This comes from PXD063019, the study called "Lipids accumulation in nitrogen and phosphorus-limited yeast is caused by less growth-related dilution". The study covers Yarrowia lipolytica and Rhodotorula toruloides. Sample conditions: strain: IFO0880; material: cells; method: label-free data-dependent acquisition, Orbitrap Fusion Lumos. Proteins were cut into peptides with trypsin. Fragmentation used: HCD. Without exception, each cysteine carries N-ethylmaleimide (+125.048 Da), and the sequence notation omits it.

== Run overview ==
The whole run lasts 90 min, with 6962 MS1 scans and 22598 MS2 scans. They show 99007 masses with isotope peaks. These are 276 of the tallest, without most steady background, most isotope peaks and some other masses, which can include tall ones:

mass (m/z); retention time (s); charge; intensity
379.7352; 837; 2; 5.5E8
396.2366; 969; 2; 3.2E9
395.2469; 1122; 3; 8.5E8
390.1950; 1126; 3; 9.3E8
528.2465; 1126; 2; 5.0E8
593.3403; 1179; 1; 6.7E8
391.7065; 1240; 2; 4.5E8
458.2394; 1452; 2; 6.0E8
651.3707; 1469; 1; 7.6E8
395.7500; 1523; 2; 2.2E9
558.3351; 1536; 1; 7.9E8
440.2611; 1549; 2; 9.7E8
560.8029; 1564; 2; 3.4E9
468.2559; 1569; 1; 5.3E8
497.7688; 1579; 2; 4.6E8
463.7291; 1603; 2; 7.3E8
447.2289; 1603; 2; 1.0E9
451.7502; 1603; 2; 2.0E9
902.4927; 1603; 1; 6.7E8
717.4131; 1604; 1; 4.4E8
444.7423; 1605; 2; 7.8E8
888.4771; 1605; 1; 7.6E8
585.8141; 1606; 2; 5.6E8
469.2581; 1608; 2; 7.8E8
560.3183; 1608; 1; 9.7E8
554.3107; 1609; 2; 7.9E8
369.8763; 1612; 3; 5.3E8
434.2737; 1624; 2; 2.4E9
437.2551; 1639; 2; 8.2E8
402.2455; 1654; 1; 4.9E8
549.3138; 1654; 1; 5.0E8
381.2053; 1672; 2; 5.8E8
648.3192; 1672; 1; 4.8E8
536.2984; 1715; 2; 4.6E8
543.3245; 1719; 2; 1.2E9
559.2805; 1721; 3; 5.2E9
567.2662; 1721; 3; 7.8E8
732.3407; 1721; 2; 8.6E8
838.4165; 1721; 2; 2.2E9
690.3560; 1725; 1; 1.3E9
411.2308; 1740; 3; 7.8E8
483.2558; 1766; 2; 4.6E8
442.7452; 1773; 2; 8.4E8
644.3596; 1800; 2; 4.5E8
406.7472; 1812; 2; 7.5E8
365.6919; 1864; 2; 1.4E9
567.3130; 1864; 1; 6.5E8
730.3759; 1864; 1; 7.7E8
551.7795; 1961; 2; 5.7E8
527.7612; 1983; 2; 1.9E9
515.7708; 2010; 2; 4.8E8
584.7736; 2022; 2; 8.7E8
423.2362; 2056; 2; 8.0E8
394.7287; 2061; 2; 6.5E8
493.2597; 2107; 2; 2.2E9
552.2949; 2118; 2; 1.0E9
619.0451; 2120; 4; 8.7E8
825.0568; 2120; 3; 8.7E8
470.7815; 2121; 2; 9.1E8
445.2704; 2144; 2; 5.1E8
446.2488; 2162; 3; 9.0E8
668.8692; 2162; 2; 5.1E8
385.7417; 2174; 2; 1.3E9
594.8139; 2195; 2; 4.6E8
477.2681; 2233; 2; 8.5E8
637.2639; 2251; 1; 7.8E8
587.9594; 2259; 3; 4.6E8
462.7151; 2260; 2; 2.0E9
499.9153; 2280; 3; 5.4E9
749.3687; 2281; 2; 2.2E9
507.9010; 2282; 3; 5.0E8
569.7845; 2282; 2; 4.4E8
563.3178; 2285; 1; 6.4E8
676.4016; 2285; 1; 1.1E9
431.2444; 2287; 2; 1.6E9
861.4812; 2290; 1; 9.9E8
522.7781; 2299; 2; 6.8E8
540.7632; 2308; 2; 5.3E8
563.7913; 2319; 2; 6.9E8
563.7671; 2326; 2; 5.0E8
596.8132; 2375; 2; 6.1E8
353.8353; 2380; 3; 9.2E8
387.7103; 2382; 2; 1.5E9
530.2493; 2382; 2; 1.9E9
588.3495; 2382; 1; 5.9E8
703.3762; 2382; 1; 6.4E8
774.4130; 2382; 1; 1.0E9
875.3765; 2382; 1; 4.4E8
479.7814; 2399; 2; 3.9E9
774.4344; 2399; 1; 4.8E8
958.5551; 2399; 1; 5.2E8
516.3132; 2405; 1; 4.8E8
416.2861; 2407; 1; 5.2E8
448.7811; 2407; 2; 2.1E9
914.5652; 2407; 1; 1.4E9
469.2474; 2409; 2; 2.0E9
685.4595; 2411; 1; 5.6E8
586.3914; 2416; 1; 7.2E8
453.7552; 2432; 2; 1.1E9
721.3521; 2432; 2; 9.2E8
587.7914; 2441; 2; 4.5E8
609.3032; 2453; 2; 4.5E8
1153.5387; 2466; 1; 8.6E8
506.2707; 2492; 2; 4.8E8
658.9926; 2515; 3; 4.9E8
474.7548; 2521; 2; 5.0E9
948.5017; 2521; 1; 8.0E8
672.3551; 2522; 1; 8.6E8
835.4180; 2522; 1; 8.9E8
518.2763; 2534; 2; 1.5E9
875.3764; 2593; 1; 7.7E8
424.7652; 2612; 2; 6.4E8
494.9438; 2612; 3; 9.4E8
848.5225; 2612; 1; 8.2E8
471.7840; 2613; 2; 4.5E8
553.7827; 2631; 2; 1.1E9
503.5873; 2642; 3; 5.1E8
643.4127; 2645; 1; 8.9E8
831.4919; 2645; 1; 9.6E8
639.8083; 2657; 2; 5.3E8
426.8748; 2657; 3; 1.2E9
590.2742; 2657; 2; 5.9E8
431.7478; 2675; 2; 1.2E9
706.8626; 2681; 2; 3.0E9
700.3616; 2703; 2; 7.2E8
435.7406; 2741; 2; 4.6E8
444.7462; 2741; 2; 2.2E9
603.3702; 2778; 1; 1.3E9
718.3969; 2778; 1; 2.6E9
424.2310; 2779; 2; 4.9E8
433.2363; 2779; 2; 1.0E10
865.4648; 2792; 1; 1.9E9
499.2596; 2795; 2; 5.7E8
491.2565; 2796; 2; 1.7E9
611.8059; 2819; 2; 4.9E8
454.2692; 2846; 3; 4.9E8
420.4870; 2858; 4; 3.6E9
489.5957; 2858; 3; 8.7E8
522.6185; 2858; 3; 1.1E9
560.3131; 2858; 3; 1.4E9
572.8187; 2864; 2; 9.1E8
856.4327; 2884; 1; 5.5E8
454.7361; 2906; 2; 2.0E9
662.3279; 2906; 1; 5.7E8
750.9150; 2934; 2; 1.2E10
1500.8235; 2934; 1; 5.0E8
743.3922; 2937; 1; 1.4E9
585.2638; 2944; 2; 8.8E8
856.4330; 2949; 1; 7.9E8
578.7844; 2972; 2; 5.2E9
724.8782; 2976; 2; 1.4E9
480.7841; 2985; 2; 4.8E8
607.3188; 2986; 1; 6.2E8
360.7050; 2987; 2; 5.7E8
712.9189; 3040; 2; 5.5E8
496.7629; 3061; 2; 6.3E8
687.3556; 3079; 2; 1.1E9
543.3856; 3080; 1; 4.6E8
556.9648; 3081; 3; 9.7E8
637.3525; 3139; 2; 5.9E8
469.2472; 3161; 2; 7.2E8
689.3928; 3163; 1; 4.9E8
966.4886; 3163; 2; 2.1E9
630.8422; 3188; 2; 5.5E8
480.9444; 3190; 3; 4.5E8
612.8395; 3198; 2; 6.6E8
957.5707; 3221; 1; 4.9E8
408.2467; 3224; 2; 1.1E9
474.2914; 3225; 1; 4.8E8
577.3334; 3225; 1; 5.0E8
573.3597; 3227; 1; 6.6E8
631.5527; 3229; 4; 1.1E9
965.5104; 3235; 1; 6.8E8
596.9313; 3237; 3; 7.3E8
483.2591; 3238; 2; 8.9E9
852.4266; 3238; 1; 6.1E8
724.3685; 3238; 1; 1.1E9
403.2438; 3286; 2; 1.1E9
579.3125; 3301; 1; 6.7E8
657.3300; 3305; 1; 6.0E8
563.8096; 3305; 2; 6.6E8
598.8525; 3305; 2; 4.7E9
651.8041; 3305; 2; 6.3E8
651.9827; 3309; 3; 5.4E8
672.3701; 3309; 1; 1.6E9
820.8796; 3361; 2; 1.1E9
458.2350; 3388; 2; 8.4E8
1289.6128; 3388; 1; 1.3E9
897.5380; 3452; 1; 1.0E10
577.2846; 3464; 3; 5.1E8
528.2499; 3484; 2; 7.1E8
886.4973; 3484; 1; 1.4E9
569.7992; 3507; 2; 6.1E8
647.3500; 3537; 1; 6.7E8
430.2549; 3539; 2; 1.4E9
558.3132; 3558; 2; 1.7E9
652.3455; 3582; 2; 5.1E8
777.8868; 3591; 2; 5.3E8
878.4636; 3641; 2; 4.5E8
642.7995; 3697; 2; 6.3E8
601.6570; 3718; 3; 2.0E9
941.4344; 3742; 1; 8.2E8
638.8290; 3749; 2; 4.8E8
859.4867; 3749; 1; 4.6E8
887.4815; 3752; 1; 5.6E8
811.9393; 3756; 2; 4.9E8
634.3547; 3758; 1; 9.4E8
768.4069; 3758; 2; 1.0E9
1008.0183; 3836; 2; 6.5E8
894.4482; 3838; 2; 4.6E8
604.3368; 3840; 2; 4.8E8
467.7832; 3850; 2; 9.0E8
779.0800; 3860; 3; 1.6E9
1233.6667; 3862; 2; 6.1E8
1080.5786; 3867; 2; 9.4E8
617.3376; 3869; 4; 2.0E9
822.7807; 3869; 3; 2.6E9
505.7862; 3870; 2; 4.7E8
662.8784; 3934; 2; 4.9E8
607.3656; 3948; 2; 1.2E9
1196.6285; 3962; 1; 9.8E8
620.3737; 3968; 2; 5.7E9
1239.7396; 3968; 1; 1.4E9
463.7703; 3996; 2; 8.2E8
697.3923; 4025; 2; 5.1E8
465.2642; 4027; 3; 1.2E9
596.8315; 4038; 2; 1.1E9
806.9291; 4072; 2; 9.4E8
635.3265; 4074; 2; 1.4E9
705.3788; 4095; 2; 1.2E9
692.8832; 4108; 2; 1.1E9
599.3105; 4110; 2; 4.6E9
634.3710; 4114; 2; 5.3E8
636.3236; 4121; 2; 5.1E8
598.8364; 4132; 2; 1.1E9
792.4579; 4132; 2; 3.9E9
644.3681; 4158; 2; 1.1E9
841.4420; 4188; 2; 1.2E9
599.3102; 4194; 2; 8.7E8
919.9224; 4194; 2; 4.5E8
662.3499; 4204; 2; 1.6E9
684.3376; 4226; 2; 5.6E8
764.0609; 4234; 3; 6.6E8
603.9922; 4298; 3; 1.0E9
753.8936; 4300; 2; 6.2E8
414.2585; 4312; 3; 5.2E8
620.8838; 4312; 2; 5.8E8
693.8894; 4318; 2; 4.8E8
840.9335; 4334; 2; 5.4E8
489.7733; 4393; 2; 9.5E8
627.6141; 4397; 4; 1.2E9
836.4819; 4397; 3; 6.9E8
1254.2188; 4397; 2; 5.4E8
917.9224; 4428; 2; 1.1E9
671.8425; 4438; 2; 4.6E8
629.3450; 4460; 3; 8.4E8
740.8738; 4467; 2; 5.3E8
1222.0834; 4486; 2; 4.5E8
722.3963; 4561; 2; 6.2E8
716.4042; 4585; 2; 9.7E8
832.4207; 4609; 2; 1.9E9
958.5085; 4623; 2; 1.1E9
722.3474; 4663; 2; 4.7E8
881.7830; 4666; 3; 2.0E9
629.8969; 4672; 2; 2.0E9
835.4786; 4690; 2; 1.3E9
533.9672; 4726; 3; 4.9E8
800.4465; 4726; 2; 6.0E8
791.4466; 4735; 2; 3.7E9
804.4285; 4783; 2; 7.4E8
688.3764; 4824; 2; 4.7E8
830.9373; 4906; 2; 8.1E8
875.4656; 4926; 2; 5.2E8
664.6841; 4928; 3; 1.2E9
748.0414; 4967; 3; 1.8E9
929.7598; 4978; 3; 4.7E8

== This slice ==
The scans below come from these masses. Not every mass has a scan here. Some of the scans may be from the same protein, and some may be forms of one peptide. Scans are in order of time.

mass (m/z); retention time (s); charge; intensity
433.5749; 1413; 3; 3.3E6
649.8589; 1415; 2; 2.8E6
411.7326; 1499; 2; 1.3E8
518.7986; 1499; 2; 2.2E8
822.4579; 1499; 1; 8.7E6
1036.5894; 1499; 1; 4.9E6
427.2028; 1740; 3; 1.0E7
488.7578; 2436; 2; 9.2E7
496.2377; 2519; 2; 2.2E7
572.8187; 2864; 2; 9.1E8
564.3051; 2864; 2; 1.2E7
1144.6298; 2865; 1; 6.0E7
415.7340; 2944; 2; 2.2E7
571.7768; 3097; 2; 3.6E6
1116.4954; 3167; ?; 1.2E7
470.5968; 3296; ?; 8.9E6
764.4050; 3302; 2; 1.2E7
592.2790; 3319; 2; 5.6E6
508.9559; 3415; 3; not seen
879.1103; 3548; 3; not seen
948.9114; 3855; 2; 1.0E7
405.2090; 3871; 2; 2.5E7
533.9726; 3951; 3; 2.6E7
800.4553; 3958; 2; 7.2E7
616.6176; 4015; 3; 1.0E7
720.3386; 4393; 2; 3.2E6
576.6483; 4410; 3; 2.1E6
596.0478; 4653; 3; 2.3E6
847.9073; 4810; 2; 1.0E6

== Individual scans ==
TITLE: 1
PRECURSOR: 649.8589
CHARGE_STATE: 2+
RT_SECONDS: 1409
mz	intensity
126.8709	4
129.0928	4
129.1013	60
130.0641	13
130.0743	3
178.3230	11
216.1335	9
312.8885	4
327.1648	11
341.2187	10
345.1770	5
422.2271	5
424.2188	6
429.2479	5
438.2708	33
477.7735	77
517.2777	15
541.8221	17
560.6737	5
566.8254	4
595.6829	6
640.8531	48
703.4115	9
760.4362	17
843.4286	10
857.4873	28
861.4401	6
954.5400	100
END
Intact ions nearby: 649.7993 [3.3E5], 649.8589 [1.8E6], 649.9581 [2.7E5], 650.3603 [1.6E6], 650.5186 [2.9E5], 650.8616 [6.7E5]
Best match: ESKPPGPPAPPPK, probability 99%
Protein: Eukaryotic translation initiation factor 3 subunit E (FGENESH: predicted gene_5.312, A0A0K3CI66)
Peak labels:
- 129.10: y1-H2O
- 216.13: internal SK
- 327.16: b3-H2O
- 341.22: y3
- 345.18: b3
- 424.22: b4-H2O
- 429.25: y9 2+
- 438.27: y4
- 477.77: y10 2+
- 517.28: internal PPGPPA
- 541.82: y11 2+
- 640.85: precursor-H2O 2+
- 703.41: y7
- 760.44: y8
- 843.43: b9-H2O
- 857.49: y9
- 861.44: b9
- 954.54: y10

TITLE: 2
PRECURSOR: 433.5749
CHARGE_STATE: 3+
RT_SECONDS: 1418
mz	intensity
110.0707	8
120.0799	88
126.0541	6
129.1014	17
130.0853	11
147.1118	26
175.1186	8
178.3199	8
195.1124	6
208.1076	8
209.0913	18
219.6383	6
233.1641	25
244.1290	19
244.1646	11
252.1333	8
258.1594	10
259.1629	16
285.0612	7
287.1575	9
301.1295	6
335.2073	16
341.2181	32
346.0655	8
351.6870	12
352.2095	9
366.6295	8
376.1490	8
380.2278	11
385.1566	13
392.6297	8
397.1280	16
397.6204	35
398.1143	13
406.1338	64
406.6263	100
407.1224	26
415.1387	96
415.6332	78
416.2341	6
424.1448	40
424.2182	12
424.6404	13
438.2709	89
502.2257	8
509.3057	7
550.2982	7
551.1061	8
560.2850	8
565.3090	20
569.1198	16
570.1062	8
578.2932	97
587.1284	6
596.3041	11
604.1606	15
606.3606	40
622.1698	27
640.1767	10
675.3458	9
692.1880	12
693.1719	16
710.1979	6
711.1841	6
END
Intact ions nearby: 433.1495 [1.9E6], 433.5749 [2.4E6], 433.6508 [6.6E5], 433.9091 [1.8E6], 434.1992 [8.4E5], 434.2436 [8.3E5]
Best match: ESKPPGPPAPPPK, probability 99%
Protein: Eukaryotic translation initiation factor 3 subunit E (FGENESH: predicted gene_5.312, A0A0K3CI66)
Peak labels:
- 129.10: y1-H2O
- 130.09: y1-NH3
- 147.11: y1
- 219.64: y4 2+
- 244.16: y2
- 252.13: internal PPG
- 341.22: y3
- 352.21: y7 2+
- 380.23: internal KPPG
- 424.22: b4-H2O
- 438.27: y4
- 509.31: y5
- 578.29: b6-H2O
- 596.30: b6
- 606.36: y6
- 675.35: b7-H2O

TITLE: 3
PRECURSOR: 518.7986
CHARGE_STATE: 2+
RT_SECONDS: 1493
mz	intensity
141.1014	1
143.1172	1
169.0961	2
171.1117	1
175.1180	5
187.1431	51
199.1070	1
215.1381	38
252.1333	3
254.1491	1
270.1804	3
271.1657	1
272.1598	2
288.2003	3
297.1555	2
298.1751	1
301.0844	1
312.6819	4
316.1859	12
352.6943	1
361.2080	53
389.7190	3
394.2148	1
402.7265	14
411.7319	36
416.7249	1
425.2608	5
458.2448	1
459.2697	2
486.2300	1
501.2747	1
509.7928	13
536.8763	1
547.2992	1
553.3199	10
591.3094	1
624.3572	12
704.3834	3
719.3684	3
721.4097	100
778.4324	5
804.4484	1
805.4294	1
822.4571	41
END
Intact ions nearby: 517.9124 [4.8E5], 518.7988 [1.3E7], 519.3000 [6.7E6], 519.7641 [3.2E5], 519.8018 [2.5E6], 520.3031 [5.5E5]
Best match: TLTPAQHLR, probability 99%
Protein: Adenylate kinase (FGENESH: predicted gene_7.363, A0A0K3CHK1)
Peak labels:
- 141.10: internal PA-CO
- 169.10: internal PA
- 171.11: internal TP-CO
- 175.12: y1
- 187.14: a2
- 199.11: internal TP
- 215.14: b2
- 288.20: y2
- 297.16: internal PAQ
- 298.18: b3-H2O
- 312.68: y5 2+
- 316.19: b3
- 352.69: y6-NH3 2+
- 361.21: y6 2+
- 402.73: y7-H2O 2+
- 411.73: y7 2+
- 425.26: y3
- 459.27: y8-H2O 2+
- 509.79: precursor-H2O 2+
- 547.30: internal PAQHL
- 553.32: y4
- 624.36: y5
- 704.38: y6-NH3
- 721.41: y6
- 804.45: y7-H2O
- 805.43: y7-NH3
- 822.46: y7

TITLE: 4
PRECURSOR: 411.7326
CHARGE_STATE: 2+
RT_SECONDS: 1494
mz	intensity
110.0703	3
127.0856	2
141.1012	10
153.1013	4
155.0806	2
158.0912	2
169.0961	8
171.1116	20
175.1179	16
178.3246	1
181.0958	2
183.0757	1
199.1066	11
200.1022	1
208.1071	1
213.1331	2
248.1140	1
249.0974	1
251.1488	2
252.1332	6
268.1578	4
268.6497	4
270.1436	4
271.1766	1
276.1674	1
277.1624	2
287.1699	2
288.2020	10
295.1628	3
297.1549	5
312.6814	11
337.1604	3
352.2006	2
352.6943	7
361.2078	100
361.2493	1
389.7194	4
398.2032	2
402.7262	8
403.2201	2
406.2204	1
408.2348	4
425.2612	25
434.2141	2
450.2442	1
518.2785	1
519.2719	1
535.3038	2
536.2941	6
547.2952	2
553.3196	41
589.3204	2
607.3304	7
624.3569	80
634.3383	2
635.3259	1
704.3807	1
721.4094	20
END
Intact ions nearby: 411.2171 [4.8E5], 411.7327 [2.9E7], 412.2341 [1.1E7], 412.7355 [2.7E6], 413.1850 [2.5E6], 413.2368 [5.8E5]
Relative to scan 3, the neutral mass is about 214.13 Da lighter. The two peak together, so the shorter may have broken off the longer in the ion source. Shared peaks include scan 3's y1, y2, y3, y4, y5, y5 2+, y6 and y6 2+.
Best match: TPAQHLR, probability 99%
Protein: Adenylate kinase (FGENESH: predicted gene_7.363, A0A0K3CHK1)
Peak labels:
- 110.07: Imm-H
- 141.10: internal PA-CO
- 158.09: y1-NH3
- 169.10: internal PA
- 171.11: a2
- 175.12: y1
- 181.10: b2-H2O
- 199.11: b2
- 200.10: internal AQ
- 251.15: internal HL
- 252.13: b3-H2O
- 268.65: y4-NH3 2+
- 270.14: b3
- 271.18: y2-NH3
- 277.16: y4 2+
- 288.20: y2
- 297.15: internal PAQ
- 312.68: y5 2+
- 337.16: internal AQH
- 352.69: y6-NH3 2+
- 361.21: y6 2+
- 398.20: b4
- 402.73: precursor-H2O 2+
- 403.22: precursor-NH3 2+
- 408.23: y3-NH3
- 425.26: y3
- 434.21: internal PAQH
- 450.24: internal AQHL
- 536.29: y4-NH3
- 547.30: internal PAQHL
- 553.32: y4
- 607.33: y5-NH3
- 624.36: y5
- 704.38: y6-NH3
- 721.41: y6

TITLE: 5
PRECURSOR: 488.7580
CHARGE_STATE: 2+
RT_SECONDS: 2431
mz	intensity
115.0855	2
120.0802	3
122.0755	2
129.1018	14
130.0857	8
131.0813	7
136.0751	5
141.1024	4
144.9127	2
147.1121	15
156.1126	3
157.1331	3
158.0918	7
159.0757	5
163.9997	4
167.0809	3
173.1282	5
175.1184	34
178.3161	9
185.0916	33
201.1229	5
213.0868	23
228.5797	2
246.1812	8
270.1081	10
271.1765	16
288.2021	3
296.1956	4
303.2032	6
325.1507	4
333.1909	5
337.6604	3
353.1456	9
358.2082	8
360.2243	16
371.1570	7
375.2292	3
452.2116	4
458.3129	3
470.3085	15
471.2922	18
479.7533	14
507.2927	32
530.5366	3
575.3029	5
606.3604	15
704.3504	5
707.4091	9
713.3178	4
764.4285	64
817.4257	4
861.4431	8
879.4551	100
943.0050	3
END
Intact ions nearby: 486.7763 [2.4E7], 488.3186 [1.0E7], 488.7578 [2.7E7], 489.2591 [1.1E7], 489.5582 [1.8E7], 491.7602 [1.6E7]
Best match: PDGTVFGGVK, probability 99%
Protein: Putative acyl-CoA dehydrogenase (FGENESH: predicted gene_3.214, A0A0K3CB97)
Peak labels:
- 120.08: Imm-F
- 129.10: y1-H2O
- 130.09: y1-NH3
- 131.08: internal GT-CO
- 147.11: y1
- 159.08: internal GT
- 173.13: internal TV-CO
- 185.09: a2
- 201.12: internal TV
- 213.09: b2
- 246.18: y2
- 270.11: b3
- 303.20: y3
- 353.15: b4-H2O
- 360.22: y4
- 371.16: b4
- 452.21: b5-H2O
- 479.75: precursor-H2O 2+
- 507.29: y5
- 606.36: y6
- 707.41: y7
- 713.32: b8-H2O
- 764.43: y8
- 861.44: y9-H2O
- 879.46: y9

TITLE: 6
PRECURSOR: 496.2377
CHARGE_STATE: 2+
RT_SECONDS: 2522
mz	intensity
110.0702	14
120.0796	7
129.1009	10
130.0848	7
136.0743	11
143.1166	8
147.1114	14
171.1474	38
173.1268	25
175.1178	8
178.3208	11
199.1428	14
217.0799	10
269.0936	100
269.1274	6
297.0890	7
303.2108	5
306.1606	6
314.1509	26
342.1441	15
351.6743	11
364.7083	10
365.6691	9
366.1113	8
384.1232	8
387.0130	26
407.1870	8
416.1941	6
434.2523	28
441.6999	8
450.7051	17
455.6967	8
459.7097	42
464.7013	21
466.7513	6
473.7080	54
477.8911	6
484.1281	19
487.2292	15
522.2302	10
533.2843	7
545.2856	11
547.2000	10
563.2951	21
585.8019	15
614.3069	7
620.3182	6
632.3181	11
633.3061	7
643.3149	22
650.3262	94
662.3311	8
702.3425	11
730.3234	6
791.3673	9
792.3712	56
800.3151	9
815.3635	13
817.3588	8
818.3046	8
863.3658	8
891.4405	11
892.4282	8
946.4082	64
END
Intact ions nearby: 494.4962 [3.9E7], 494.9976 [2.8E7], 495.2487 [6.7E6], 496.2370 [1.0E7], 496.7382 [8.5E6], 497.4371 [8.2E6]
Best match: CLSEMRK, probability 85%
Protein: Diphosphomevalonate decarboxylase (FGENESH: predicted gene_2.5, A0A0K3C915)
Peak labels:
- 129.10: y1-H2O
- 130.08: y1-NH3
- 147.11: y1
- 303.21: y2
- 314.15: a2
- 342.14: b2
- 434.25: y3
- 487.23: precursor-H2O 2+
- 545.29: y4-H2O
- 563.30: y4
- 632.32: y5-H2O
- 633.31: y5-NH3
- 650.33: y5

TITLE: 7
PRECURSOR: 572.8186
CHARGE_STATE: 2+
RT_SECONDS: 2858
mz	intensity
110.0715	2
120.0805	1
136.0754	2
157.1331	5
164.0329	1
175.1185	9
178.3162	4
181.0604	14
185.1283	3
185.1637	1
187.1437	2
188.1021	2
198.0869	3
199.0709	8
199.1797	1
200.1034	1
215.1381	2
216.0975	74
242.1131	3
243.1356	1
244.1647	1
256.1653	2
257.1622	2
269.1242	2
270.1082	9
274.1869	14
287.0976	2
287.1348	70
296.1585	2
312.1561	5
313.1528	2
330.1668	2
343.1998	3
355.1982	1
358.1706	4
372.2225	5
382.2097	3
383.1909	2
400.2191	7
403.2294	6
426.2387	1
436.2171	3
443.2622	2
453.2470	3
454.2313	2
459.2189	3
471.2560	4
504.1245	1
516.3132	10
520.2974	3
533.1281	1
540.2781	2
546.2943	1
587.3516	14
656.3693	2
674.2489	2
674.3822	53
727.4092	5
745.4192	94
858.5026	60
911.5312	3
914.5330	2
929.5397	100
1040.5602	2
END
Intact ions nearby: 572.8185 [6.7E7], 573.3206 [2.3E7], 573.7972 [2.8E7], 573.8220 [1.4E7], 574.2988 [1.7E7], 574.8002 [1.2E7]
Best match: SQALASAIEVR, probability 99%
Protein: Eukaryotic translation initiation factor 3 subunit E (FGENESH: predicted gene_5.312, A0A0K3CI66)
Peak labels:
- 157.13: internal AL-CO
- 175.12: y1
- 185.13: internal AL
- 188.10: a2
- 198.09: b2-H2O
- 199.07: b2-NH3
- 200.10: internal QA
- 215.14: internal IE-CO
- 216.10: b2
- 243.14: internal IE
- 256.17: internal ALA
- 257.16: y2-NH3
- 269.12: b3-H2O
- 270.11: b3-NH3
- 274.19: y2
- 287.13: b3
- 343.20: internal ALAS
- 372.22: a4
- 382.21: b4-H2O
- 383.19: b4-NH3
- 400.22: b4
- 403.23: y3
- 443.26: a5
- 453.25: b5-H2O
- 454.23: b5-NH3
- 471.26: b5
- 516.31: y4
- 520.30: y10-H2O 2+
- 540.28: b6-H2O
- 587.35: y5
- 656.37: y6-H2O
- 674.38: y6
- 727.41: y7-H2O
- 745.42: y7
- 858.50: y8
- 911.53: y9-H2O
- 929.54: y9

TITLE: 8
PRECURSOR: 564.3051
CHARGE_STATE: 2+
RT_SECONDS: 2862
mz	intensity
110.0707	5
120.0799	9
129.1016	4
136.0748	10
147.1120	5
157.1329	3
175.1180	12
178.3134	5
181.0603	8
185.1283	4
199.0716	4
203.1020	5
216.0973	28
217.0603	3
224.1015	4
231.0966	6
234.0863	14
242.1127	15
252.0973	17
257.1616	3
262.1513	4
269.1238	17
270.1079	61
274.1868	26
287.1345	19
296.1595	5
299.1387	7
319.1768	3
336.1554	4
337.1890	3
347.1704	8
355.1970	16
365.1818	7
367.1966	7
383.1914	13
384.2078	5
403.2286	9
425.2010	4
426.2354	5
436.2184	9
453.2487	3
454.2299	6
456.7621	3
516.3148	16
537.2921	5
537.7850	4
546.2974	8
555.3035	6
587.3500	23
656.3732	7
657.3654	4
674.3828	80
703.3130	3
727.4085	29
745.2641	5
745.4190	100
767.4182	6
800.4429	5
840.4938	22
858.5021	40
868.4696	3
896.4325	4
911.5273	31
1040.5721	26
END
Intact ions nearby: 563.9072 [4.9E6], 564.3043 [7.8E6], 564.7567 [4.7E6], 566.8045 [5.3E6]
Compared with scan 7, this peptide measures about 17.03 Da lighter. Recurring here: that scan's y1, y2, y3, y4, y5, y6, y7 and y8. Moved by the same mass: scan 7's b2 to 199.07, b3 to 270.11, b4 to 383.19, b5 to 454.23.
Best match: SQ(-nh3)ALASAIEVR, probability 65%
Protein: Eukaryotic translation initiation factor 3 subunit E (FGENESH: predicted gene_5.312, A0A0K3CI66), if the peptide is right
Peak labels:
- 157.13: internal AL-CO
- 175.12: y1
- 181.06: b2-H2O
- 185.13: internal AL
- 199.07: b2
- 242.11: a3
- 252.10: b3-H2O
- 257.16: y2-NH3
- 270.11: b3
- 274.19: y2
- 296.16: internal Q(-nh3)AL
- 355.20: a4
- 365.18: b4-H2O
- 367.20: internal Q(-nh3)ALA
- 383.19: b4
- 403.23: y3
- 426.24: a5
- 436.22: b5-H2O
- 454.23: b5
- 456.76: y9-NH3 2+
- 516.31: y4
- 555.30: precursor-H2O 2+
- 587.35: y5
- 656.37: y6-H2O
- 674.38: y6
- 727.41: y7-H2O
- 745.42: y7
- 840.49: y8-H2O
- 858.50: y8
- 911.53: y9-H2O
- 1040.57: y10

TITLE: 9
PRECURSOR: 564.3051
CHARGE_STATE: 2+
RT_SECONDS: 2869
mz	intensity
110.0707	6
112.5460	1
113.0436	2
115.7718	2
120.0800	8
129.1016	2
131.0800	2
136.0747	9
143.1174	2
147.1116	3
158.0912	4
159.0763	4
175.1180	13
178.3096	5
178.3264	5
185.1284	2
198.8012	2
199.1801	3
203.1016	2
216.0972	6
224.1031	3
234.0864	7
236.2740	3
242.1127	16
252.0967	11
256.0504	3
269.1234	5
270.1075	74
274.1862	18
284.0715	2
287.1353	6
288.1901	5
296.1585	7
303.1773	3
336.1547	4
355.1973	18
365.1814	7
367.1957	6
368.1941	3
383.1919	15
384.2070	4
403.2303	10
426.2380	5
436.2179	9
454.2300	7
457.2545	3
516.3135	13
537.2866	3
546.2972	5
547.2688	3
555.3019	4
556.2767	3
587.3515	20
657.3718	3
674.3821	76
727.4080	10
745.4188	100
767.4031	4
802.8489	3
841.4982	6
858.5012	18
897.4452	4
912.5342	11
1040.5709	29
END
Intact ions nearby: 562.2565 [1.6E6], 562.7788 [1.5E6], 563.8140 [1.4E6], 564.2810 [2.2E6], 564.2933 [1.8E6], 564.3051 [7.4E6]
Best match: SQ(-nh3)ALASAIEVR, probability 45%; or SAQ(-nh3)LASAIEVR, probability 5%
These differ by one swap of neighbours.
Protein: Eukaryotic translation initiation factor 3 subunit E (FGENESH: predicted gene_5.312, A0A0K3CI66), if the peptide is right
Peak labels under the best match:
- 131.08: internal AS-CO
- 158.09: y1-NH3
- 159.08: internal AS
- 175.12: y1
- 185.13: internal AL
- 242.11: a3
- 252.10: b3-H2O
- 270.11: b3
- 274.19: y2
- 296.16: internal Q(-nh3)AL
- 355.20: a4
- 365.18: b4-H2O
- 367.20: internal Q(-nh3)ALA
- 383.19: b4
- 403.23: y3
- 436.22: b5-H2O
- 454.23: b5
- 516.31: y4
- 555.30: precursor-H2O 2+
- 587.35: y5
- 674.38: y6
- 727.41: y7-H2O
- 745.42: y7
- 858.50: y8
- 1040.57: y10

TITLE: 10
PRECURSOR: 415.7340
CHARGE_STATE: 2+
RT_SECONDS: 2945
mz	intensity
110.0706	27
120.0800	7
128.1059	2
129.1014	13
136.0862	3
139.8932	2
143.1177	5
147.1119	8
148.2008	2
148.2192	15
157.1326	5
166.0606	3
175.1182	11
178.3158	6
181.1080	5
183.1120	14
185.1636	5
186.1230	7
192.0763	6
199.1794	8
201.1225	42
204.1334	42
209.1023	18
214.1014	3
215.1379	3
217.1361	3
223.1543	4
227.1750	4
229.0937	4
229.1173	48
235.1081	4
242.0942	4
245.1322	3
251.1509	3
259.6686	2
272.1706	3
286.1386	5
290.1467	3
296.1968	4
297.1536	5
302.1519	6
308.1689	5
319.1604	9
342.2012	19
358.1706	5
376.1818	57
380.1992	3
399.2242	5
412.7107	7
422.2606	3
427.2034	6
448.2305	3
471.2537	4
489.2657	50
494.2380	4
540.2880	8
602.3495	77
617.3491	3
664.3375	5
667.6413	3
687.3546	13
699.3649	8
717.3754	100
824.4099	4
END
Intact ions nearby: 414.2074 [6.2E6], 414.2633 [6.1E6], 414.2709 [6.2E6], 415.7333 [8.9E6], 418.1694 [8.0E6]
Best match: IDLLGDGK, probability 99%
Protein: Eukaryotic translation initiation factor 3 subunit E (FGENESH: predicted gene_5.312, A0A0K3CI66)
Peak labels:
- 129.10: y1-H2O
- 147.11: y1
- 186.12: y2-H2O
- 199.18: internal LL-CO
- 201.12: a2
- 204.13: y2
- 227.18: internal LL
- 229.12: b2
- 286.14: internal LGD
- 319.16: y3
- 342.20: b3
- 358.17: y4-H2O
- 376.18: y4
- 399.22: internal DLLG
- 471.25: y5-H2O
- 489.27: y5
- 602.35: y6
- 699.36: y7-H2O
- 717.38: y7

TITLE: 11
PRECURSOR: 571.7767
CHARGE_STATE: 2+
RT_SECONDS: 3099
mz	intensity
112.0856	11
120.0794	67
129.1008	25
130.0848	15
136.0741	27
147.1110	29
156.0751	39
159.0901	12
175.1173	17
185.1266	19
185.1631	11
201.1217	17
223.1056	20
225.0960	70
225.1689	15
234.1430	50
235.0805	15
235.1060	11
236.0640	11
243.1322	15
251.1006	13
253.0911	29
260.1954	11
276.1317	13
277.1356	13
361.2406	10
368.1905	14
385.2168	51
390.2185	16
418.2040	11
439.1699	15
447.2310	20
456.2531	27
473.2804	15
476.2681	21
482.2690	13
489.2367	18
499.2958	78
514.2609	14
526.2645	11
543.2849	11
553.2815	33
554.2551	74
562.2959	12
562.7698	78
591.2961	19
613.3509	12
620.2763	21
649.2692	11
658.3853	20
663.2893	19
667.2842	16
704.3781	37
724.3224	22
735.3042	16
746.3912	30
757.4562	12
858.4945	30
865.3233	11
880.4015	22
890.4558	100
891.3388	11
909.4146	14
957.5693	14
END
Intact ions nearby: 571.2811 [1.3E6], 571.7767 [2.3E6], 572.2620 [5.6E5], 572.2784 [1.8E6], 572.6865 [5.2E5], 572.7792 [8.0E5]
Best match: N(deam)HWLDIESK, probability 99%
Protein: Eukaryotic translation initiation factor 3 subunit E (FGENESH: predicted gene_5.312, A0A0K3CI66)
Peak labels:
- 129.10: y1-H2O
- 130.08: y1-NH3
- 147.11: y1
- 159.09: Imm-W
- 225.10: a2
- 234.14: y2
- 235.08: b2-H2O
- 236.06: b2-NH3
- 253.09: b2
- 439.17: b3
- 476.27: y4
- 514.26: y8 2+
- 562.77: precursor-H2O 2+
- 591.30: y5
- 649.27: b5-H2O
- 667.28: b5
- 704.38: y6
- 890.46: y7
- 909.41: b7

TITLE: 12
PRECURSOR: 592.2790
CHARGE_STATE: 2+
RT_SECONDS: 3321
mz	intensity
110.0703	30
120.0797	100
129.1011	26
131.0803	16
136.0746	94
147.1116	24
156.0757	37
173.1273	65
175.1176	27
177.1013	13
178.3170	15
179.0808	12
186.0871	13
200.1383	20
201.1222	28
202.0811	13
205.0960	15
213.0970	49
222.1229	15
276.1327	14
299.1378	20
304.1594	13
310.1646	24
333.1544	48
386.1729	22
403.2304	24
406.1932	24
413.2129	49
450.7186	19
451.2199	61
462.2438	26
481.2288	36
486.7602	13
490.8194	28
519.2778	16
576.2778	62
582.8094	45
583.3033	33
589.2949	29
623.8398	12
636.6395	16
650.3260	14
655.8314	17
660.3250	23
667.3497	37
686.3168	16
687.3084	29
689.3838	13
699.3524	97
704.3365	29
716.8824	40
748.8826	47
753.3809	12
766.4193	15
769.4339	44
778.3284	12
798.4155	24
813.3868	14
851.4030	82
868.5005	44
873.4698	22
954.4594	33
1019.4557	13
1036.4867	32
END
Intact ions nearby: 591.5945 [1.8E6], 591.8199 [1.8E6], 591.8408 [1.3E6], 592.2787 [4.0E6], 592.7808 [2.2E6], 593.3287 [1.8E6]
Best match: FGQFQYSIGH, probability 99%
Protein: Eukaryotic translation initiation factor 3 subunit E (FGENESH: predicted gene_5.312, A0A0K3CI66)
Peak labels:
- 110.07: Imm-H
- 120.08: Imm-F
- 136.07: Imm-Y
- 156.08: y1
- 177.10: a2
- 205.10: b2
- 213.10: y2
- 333.15: b3
- 413.21: y4
- 481.23: y8-H2O 2+
- 576.28: y5
- 686.32: y6-H2O
- 687.31: y6-NH3
- 704.34: y6
- 851.40: y7
- 1019.46: y9-NH3
- 1036.49: y9

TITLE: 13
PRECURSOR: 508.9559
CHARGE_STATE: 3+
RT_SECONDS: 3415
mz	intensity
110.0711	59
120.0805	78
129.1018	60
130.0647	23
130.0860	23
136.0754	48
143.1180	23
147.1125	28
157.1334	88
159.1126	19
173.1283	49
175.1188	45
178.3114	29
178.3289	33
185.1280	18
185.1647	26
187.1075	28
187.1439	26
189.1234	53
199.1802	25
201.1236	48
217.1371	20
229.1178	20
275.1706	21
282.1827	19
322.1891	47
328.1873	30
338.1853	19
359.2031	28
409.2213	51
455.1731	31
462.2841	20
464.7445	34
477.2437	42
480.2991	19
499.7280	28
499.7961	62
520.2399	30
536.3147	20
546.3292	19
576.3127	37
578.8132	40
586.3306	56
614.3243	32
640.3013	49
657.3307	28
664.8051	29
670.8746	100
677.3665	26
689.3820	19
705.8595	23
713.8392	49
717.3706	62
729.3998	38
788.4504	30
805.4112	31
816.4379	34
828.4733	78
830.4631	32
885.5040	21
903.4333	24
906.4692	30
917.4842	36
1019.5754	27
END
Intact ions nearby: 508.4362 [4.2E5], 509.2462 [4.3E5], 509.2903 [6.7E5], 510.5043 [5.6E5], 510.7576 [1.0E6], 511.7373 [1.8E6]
Best match: AIIAHLTQMTAVAGK, probability 99%
Protein: Serine/threonine-protein kinase Tel1 (RHTO0S_04e11122g, A0A061AYP8)
Peak labels:
- 110.07: Imm-H
- 129.10: y1-H2O
- 130.09: y1-NH3
- 147.11: y1
- 157.13: a2
- 185.13: b2
- 187.11: y2-NH3
- 275.17: y3
- 322.19: internal IAH
- 546.33: y6
- 576.31: b11 2+
- 578.81: y11 2+
- 614.32: y12 2+
- 670.87: y13 2+
- 677.37: y7
- 805.41: y8
- 906.47: y9
- 1019.58: y10

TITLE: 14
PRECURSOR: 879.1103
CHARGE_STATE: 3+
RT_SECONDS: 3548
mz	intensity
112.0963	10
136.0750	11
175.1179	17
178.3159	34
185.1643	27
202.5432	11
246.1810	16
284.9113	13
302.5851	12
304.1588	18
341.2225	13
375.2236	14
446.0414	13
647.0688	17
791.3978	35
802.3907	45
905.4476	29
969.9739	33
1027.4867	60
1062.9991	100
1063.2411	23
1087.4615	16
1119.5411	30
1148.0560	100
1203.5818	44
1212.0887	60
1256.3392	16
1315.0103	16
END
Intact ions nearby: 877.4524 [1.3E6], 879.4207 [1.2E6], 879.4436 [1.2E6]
Best match: LVQGLADELDAPRPAAAAQEEDEVK, probability 90%
Protein: Golgi apparatus membrane protein TVP38 (FGENESH: predicted gene_9.284, A0A0K3CK63)
Peak labels:
- 185.16: a2
- 246.18: y2
- 341.22: b3
- 375.22: y3
- 791.40: y15 2+
- 905.45: y17 2+
- 969.97: y18 2+
- 1027.49: y19 2+
- 1063.00: y20 2+
- 1119.54: y21 2+
- 1148.06: y22 2+
- 1203.58: y23-NH3 2+
- 1212.09: y23 2+

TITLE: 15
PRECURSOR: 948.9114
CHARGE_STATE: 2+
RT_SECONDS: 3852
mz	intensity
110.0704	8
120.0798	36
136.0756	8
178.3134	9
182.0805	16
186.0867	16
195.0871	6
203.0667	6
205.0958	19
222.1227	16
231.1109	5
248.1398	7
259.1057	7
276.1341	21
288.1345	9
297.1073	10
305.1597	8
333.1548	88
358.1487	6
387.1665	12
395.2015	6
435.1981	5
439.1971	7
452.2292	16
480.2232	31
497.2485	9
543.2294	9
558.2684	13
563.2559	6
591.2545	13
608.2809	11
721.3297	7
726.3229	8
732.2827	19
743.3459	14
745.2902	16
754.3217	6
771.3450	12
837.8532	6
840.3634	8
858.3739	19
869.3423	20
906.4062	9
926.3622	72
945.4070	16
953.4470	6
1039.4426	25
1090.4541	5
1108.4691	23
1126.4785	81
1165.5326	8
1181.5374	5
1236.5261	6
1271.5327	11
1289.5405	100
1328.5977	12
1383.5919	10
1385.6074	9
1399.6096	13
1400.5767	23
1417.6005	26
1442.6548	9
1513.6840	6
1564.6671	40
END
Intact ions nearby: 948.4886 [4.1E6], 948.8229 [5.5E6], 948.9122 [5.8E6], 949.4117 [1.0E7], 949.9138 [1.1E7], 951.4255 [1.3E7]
Against scan 12, this peptide measures about 713.26 Da heavier. Shared peaks include that scan's b2 and b3. Moved by the same mass: that scan's y1 to 869.34 (y8 here), y2 to 926.36 (y9 here), y4 to 1126.48 (y11 here), y5 to 1289.54 (y12 here), y6 to 1417.60 (y13 here).
Best match: FGQFQYSIGHYGGASDY, probability 99%
Protein: Eukaryotic translation initiation factor 3 subunit E (FGENESH: predicted gene_5.312, A0A0K3CI66)
Peak labels:
- 110.07: Imm-H
- 120.08: Imm-F
- 136.08: Imm-Y
- 182.08: y1
- 186.09: internal GQ
- 195.09: internal GH
- 203.07: internal SD
- 205.10: b2
- 248.14: internal QF-CO
- 276.13: internal QF
- 297.11: y2
- 305.16: a3
- 333.15: b3
- 358.15: internal GHY
- 395.20: internal SIGH
- 439.20: internal FQY
- 452.23: a4
- 480.22: b4
- 591.25: b5-NH3
- 608.28: b5
- 732.28: y7
- 743.35: a6
- 754.32: b6-NH3
- 771.35: b6
- 837.85: y15-H2O 2+
- 840.36: b7-H2O
- 858.37: b7
- 869.34: y8
- 926.36: y9
- 953.45: b8-H2O
- 1039.44: y10
- 1108.47: y11-H2O
- 1126.48: y11
- 1165.53: b10
- 1271.53: y12-H2O
- 1289.54: y12
- 1328.60: b11
- 1400.58: y13-NH3
- 1417.60: y13
- 1442.65: b13
- 1513.68: b14
- 1564.67: y14

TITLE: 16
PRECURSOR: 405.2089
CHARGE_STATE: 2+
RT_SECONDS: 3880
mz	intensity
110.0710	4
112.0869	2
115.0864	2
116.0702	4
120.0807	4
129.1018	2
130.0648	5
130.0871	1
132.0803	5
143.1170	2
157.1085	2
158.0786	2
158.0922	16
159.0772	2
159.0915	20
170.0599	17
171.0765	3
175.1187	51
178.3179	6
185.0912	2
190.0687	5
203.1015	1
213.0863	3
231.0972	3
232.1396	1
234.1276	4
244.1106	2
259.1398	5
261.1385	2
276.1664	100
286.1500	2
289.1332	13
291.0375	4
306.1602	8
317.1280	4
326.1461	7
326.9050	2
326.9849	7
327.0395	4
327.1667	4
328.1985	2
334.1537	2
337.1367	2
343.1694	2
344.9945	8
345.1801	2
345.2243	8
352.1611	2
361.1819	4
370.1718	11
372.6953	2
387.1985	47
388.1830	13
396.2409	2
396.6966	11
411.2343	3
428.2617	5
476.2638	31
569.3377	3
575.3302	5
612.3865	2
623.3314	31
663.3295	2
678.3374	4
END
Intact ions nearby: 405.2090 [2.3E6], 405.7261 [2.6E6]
Best match: unidentified

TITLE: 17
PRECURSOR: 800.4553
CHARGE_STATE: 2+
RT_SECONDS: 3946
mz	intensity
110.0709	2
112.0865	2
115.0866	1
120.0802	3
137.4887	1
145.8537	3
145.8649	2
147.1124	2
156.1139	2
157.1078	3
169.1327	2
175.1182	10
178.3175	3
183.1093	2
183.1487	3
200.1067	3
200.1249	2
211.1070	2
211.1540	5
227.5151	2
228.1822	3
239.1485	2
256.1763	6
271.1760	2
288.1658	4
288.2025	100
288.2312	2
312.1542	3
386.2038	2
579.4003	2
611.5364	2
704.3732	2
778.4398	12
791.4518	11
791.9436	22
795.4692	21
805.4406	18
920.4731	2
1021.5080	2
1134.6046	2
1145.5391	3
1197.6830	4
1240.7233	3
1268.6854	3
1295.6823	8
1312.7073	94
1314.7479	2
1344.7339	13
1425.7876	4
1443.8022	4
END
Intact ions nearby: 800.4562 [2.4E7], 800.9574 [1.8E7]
Best match: RVPLLTDTSTLDLR, probability 99%
Protein: Eukaryotic translation initiation factor 3 subunit E (FGENESH: predicted gene_5.312, A0A0K3CI66)
Peak labels:
- 112.09: Imm-R-NH3
- 157.11: y1-H2O
- 175.12: y1
- 228.18: a2
- 239.15: b2-NH3
- 256.18: b2
- 271.18: y2-NH3
- 288.20: y2
- 386.20: y3-NH3
- 579.40: b5
- 778.44: b7-NH3
- 791.45: precursor-H2O 2+
- 791.94: precursor-NH3 2+
- 795.47: b7
- 805.44: y7
- 920.47: y8
- 1021.51: y9
- 1134.60: y10
- 1197.68: b11
- 1295.68: b12-NH3
- 1312.71: b12
- 1344.73: y12
- 1425.79: b13
- 1443.80: y13

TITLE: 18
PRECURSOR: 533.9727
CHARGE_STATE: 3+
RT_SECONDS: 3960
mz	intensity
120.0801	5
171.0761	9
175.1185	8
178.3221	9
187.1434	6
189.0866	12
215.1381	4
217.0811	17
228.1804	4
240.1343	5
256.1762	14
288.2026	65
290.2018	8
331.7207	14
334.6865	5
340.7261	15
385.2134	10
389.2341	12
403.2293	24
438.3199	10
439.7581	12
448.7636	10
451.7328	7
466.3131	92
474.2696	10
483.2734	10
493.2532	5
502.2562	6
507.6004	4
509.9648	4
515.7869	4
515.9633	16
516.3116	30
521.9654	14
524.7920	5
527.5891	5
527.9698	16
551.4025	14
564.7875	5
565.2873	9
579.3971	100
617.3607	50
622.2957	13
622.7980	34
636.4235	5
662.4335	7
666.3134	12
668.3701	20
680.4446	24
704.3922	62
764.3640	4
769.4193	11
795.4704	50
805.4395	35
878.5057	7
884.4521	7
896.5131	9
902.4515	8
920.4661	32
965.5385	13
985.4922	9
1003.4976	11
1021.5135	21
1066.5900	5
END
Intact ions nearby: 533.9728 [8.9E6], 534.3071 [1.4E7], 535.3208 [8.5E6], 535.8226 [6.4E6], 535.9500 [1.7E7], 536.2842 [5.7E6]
Same neutral mass as scan 17, at another charge and at about the same time. Shared peaks include that scan's b2, b5, b7, y1, y2, y7, y8 and y9.
Best match: RVPLLTDTSTLDLR, probability 99%
Protein: Eukaryotic translation initiation factor 3 subunit E (FGENESH: predicted gene_5.312, A0A0K3CI66)
Peak labels:
- 120.08: b2-NH3 2+
- 171.08: internal TS-H2O
- 175.12: y1
- 187.14: internal LT-CO
- 189.09: internal TS
- 215.14: internal LT
- 217.08: internal TD
- 228.18: a2
- 256.18: b2
- 288.20: y2
- 290.20: b5 2+
- 331.72: b6-H2O 2+
- 340.73: b6 2+
- 389.23: b7-H2O 2+
- 403.23: y3
- 438.32: a4
- 439.76: b8-H2O 2+
- 448.76: b8 2+
- 451.73: y8-H2O 2+
- 466.31: b4
- 483.27: b9-H2O 2+
- 502.26: y9-H2O 2+
- 516.31: y4
- 527.97: precursor-H2O 3+
- 551.40: a5
- 579.40: b5
- 617.36: y5
- 662.43: b6-H2O
- 680.44: b6
- 704.39: y6
- 795.47: b7
- 805.44: y7
- 878.51: b8-H2O
- 896.51: b8
- 902.45: y8-H2O
- 920.47: y8
- 965.54: b9-H2O
- 1003.50: y9-H2O
- 1021.51: y9
- 1066.59: b10-H2O

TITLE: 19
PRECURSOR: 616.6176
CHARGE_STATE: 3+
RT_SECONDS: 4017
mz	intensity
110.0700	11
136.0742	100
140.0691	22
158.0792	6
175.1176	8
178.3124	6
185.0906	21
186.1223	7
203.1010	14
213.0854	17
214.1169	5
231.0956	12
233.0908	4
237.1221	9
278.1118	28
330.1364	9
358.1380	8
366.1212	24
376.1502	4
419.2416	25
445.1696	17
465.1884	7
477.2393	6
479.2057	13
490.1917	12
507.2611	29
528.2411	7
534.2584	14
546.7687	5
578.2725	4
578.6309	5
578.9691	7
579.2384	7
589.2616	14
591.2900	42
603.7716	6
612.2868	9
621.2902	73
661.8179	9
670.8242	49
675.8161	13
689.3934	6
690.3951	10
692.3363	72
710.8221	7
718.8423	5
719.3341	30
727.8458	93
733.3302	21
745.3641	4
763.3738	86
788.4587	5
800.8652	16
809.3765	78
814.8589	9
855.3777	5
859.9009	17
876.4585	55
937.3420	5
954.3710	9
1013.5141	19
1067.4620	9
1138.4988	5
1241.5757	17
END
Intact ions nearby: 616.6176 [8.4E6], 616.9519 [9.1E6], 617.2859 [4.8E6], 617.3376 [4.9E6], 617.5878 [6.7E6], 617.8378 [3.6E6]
Best match: ETYNVCHLATGDMLR, probability 99%
Protein: Adenylate kinase (FGENESH: predicted gene_7.363, A0A0K3CHK1)
Peak labels:
- 110.07: Imm-H
- 136.07: Imm-Y
- 175.12: y1
- 186.12: internal NV-CO
- 203.10: a2
- 213.09: b2-H2O
- 214.12: internal NV
- 231.10: b2
- 278.11: internal YN
- 366.12: internal CH
- 376.15: b3-H2O
- 419.24: y3
- 465.19: internal VCH
- 479.21: internal CHL
- 490.19: b4-H2O
- 507.26: y9 2+
- 578.27: internal VCHL
- 589.26: b5-H2O
- 591.29: y5
- 612.29: y10-H2O 2+
- 621.29: y10 2+
- 661.82: y11-H2O 2+
- 670.82: y11 2+
- 692.34: y6
- 718.84: y12-H2O 2+
- 719.33: y12-NH3 2+
- 727.85: y12 2+
- 745.36: y7-H2O
- 763.37: y7
- 800.87: y13-NH3 2+
- 809.38: y13 2+
- 859.90: y14 2+
- 876.46: y8
- 954.37: b7-H2O
- 1013.51: y9
- 1067.46: b8-H2O
- 1138.50: b9-H2O
- 1241.58: y10

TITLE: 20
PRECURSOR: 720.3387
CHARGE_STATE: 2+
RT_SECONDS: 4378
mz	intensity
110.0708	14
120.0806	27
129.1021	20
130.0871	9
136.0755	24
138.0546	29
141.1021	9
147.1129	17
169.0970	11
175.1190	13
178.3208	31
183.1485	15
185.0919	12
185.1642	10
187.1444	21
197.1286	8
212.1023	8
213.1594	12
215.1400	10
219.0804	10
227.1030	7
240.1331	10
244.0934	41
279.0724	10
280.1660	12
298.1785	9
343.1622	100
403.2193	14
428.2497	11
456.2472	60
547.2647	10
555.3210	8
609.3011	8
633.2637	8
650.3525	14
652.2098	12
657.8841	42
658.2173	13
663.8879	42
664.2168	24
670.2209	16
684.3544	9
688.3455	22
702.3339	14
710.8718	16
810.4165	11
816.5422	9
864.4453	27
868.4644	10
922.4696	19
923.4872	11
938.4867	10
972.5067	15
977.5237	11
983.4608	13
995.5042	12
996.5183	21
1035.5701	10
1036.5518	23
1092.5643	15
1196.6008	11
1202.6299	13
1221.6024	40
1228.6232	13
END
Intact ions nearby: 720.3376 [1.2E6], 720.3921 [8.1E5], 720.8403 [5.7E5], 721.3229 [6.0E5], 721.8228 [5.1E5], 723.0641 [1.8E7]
Best match: AM(ox)EDLDVFGDLAK, probability 99%
Protein: Large ribosomal subunit protein bL27m (FGENESH: predicted gene_1.686, A0A0K3C8M2)
Peak labels:
- 120.08: Imm-F
- 129.10: y1-H2O
- 130.09: y1-NH3
- 147.11: y1
- 219.08: b2
- 428.25: y4-H2O
- 650.35: y6
- 688.35: precursor-CH4SO 2+
- 864.45: y8
- 977.52: y9
- 1092.56: y10
- 1221.60: y11

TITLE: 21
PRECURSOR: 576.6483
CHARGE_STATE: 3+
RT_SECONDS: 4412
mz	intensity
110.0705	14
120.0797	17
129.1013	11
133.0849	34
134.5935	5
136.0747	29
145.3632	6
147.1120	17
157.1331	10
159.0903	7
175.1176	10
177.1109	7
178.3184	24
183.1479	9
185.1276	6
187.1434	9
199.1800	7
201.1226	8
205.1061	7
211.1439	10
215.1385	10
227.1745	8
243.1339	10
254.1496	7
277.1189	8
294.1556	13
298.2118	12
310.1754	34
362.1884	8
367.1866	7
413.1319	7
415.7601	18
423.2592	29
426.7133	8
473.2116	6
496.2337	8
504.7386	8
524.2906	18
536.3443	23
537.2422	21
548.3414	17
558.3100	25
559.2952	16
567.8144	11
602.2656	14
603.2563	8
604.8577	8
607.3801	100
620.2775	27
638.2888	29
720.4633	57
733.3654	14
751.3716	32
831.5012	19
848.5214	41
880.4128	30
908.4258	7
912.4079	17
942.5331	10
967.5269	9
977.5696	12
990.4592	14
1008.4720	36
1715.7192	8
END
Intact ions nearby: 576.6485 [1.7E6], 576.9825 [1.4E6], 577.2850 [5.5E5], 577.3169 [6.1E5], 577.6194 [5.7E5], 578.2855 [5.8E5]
Best match: ENHGVTLEQIALLYK, probability 99%
Protein: Eukaryotic translation initiation factor 3 subunit E (FGENESH: predicted gene_5.312, A0A0K3CI66)
Peak labels:
- 110.07: Imm-H
- 129.10: y1-H2O
- 136.07: Imm-Y
- 147.11: y1
- 157.13: internal IA-CO
- 185.13: internal IA
- 187.14: internal TL-CO
- 199.18: internal LL-CO
- 201.12: internal VT
- 215.14: internal TL
- 227.17: internal LL
- 243.13: internal LE
- 294.16: internal HGV
- 298.21: internal IAL
- 310.18: y2
- 367.19: b7-H2O 2+
- 423.26: y3
- 504.74: b9 2+
- 536.34: y4
- 537.24: b5
- 607.38: y5
- 620.28: b6-H2O
- 638.29: b6
- 720.46: y6
- 733.37: b7-H2O
- 751.37: b7
- 831.50: y7-NH3
- 848.52: y7
- 880.41: b8
- 977.57: y8
- 990.46: b9-H2O
- 1008.47: b9

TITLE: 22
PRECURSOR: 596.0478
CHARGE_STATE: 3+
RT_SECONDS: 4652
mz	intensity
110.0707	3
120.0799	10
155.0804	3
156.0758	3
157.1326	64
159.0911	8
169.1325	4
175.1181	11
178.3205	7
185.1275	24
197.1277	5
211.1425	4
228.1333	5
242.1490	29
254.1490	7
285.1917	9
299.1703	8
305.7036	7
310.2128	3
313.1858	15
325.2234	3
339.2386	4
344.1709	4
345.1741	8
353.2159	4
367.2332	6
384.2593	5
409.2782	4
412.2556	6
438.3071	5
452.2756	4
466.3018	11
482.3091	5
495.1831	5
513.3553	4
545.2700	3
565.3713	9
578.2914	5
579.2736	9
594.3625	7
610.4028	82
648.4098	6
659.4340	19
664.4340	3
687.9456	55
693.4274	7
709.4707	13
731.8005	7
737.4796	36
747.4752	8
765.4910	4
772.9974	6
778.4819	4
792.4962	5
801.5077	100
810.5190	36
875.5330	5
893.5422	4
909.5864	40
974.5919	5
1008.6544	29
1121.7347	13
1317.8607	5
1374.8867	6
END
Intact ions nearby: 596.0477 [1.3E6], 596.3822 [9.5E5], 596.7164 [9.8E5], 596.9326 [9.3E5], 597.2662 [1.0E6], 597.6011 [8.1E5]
Best match: ALGAVGPVLVVTVPPIRK, probability 99%
Protein: NADH-ubiquinone oxidoreductase 9.5 kDa subunit (AAT19DRAFT_16582, A0A2T0A3R6)
Peak labels:
- 155.08: internal GP
- 157.13: a2
- 169.13: internal PV-CO
- 185.13: b2
- 197.13: internal PV
- 211.14: internal PI
- 228.13: internal GAV
- 242.15: b3
- 254.15: internal VGP
- 285.19: a4
- 305.70: y5 2+
- 310.21: internal PVL
- 313.19: b4
- 353.22: internal VGPV
- 367.23: internal GPVL
- 384.26: a5
- 409.28: internal PVLV
- 412.26: b5
- 513.36: y4
- 610.40: y5
- 659.43: y12 2+
- 687.95: y13 2+
- 709.47: y6
- 737.48: y14 2+
- 773.00: y15 2+
- 778.48: b9
- 801.51: y16 2+
- 810.52: y7
- 909.59: y8
- 1008.65: y9
- 1121.73: y10
- 1317.86: y12
- 1374.89: y13

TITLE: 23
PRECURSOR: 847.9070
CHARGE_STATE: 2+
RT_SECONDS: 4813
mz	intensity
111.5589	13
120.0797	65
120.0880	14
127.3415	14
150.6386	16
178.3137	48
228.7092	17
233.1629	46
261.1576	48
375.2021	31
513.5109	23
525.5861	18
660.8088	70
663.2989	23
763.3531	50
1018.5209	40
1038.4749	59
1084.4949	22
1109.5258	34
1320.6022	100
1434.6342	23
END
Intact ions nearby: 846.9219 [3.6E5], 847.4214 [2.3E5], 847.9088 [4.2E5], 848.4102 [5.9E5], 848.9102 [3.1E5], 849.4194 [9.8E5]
Best match: FLNPNAFQAGFGGHAF, probability 90%
Protein: FGENESH: predicted gene_7.162 protein (FGENESH: predicted gene_7.162, A0A0K3CL34)
Peak labels:
- 120.08: Imm-F
- 233.16: a2
- 261.16: b2
- 375.20: b3
- 660.81: y13 2+
- 763.35: y8
- 1038.47: y10
- 1109.53: y11
- 1320.60: y13
- 1434.63: y14

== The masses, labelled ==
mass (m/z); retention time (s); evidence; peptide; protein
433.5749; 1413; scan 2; ESKPPGPPAPPPK; Eukaryotic translation initiation factor 3 subunit E (A0A0K3CI66)
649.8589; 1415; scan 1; ESKPPGPPAPPPK; Eukaryotic translation initiation factor 3 subunit E (A0A0K3CI66)
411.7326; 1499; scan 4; TPAQHLR; Adenylate kinase (A0A0K3CHK1)
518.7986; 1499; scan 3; TLTPAQHLR; Adenylate kinase (A0A0K3CHK1)
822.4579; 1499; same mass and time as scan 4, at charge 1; TPAQHLR; Adenylate kinase (A0A0K3CHK1)
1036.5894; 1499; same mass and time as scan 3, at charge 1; TLTPAQHLR; Adenylate kinase (A0A0K3CHK1)
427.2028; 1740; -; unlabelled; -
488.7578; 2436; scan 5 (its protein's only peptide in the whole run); PDGTVFGGVK; Putative acyl-CoA dehydrogenase (A0A0K3CB97) (rests on one peptide)
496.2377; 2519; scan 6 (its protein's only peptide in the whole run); CLSEMRK; Diphosphomevalonate decarboxylase (A0A0K3C915) (rests on one peptide)
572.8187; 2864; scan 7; SQALASAIEVR; Eukaryotic translation initiation factor 3 subunit E (A0A0K3CI66)
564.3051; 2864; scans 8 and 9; SQ(-nh3)ALASAIEVR (uncertain); Eukaryotic translation initiation factor 3 subunit E (A0A0K3CI66), if the peptide is right
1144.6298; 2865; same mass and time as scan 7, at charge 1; SQALASAIEVR; Eukaryotic translation initiation factor 3 subunit E (A0A0K3CI66)
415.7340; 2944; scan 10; IDLLGDGK; Eukaryotic translation initiation factor 3 subunit E (A0A0K3CI66)
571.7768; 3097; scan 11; N(deam)HWLDIESK; Eukaryotic translation initiation factor 3 subunit E (A0A0K3CI66)
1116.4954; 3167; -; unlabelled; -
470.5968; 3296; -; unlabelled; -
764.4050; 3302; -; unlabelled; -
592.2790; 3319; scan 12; FGQFQYSIGH; Eukaryotic translation initiation factor 3 subunit E (A0A0K3CI66)
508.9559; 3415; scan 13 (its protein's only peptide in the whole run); AIIAHLTQMTAVAGK; Serine/threonine-protein kinase Tel1 (A0A061AYP8) (rests on one peptide)
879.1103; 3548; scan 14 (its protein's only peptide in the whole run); LVQGLADELDAPRPAAAAQEEDEVK; Golgi apparatus membrane protein TVP38 (A0A0K3CK63) (rests on one peptide)
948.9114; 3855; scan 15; FGQFQYSIGHYGGASDY; Eukaryotic translation initiation factor 3 subunit E (A0A0K3CI66)
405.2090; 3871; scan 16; unlabelled; -
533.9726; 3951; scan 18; RVPLLTDTSTLDLR; Eukaryotic translation initiation factor 3 subunit E (A0A0K3CI66)
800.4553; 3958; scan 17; RVPLLTDTSTLDLR; Eukaryotic translation initiation factor 3 subunit E (A0A0K3CI66)
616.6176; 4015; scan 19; ETYNVCHLATGDMLR; Adenylate kinase (A0A0K3CHK1)
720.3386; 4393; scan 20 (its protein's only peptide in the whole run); AM(ox)EDLDVFGDLAK; Large ribosomal subunit protein bL27m (A0A0K3C8M2) (rests on one peptide)
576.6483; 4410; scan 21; ENHGVTLEQIALLYK; Eukaryotic translation initiation factor 3 subunit E (A0A0K3CI66)
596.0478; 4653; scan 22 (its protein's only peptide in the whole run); ALGAVGPVLVVTVPPIRK; NADH-ubiquinone oxidoreductase 9.5 kDa subunit (A0A2T0A3R6) (rests on one peptide)
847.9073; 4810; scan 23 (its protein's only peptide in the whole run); FLNPNAFQAGFGGHAF; FGENESH: predicted gene_7.162 protein (A0A0K3CL34) (rests on one peptide)

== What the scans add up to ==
- Scans 1, 2, 7, 10, 11, 12, 15, 17, 18 and 21: 8 peptides of Eukaryotic translation initiation factor 3 subunit E (FGENESH: predicted gene_5.312, A0A0K3CI66). These scans cover residues 215-223, 600-613, 731-743, 839-846, 922-953 and 1233-1243 of its 1306 residues. Scans 8 and 9 may belong here too.
- Scans 3, 4 and 19: 3 peptides of Adenylate kinase (FGENESH: predicted gene_7.363, A0A0K3CHK1). These scans cover residues 666-674 and 694-708 of its 891 residues.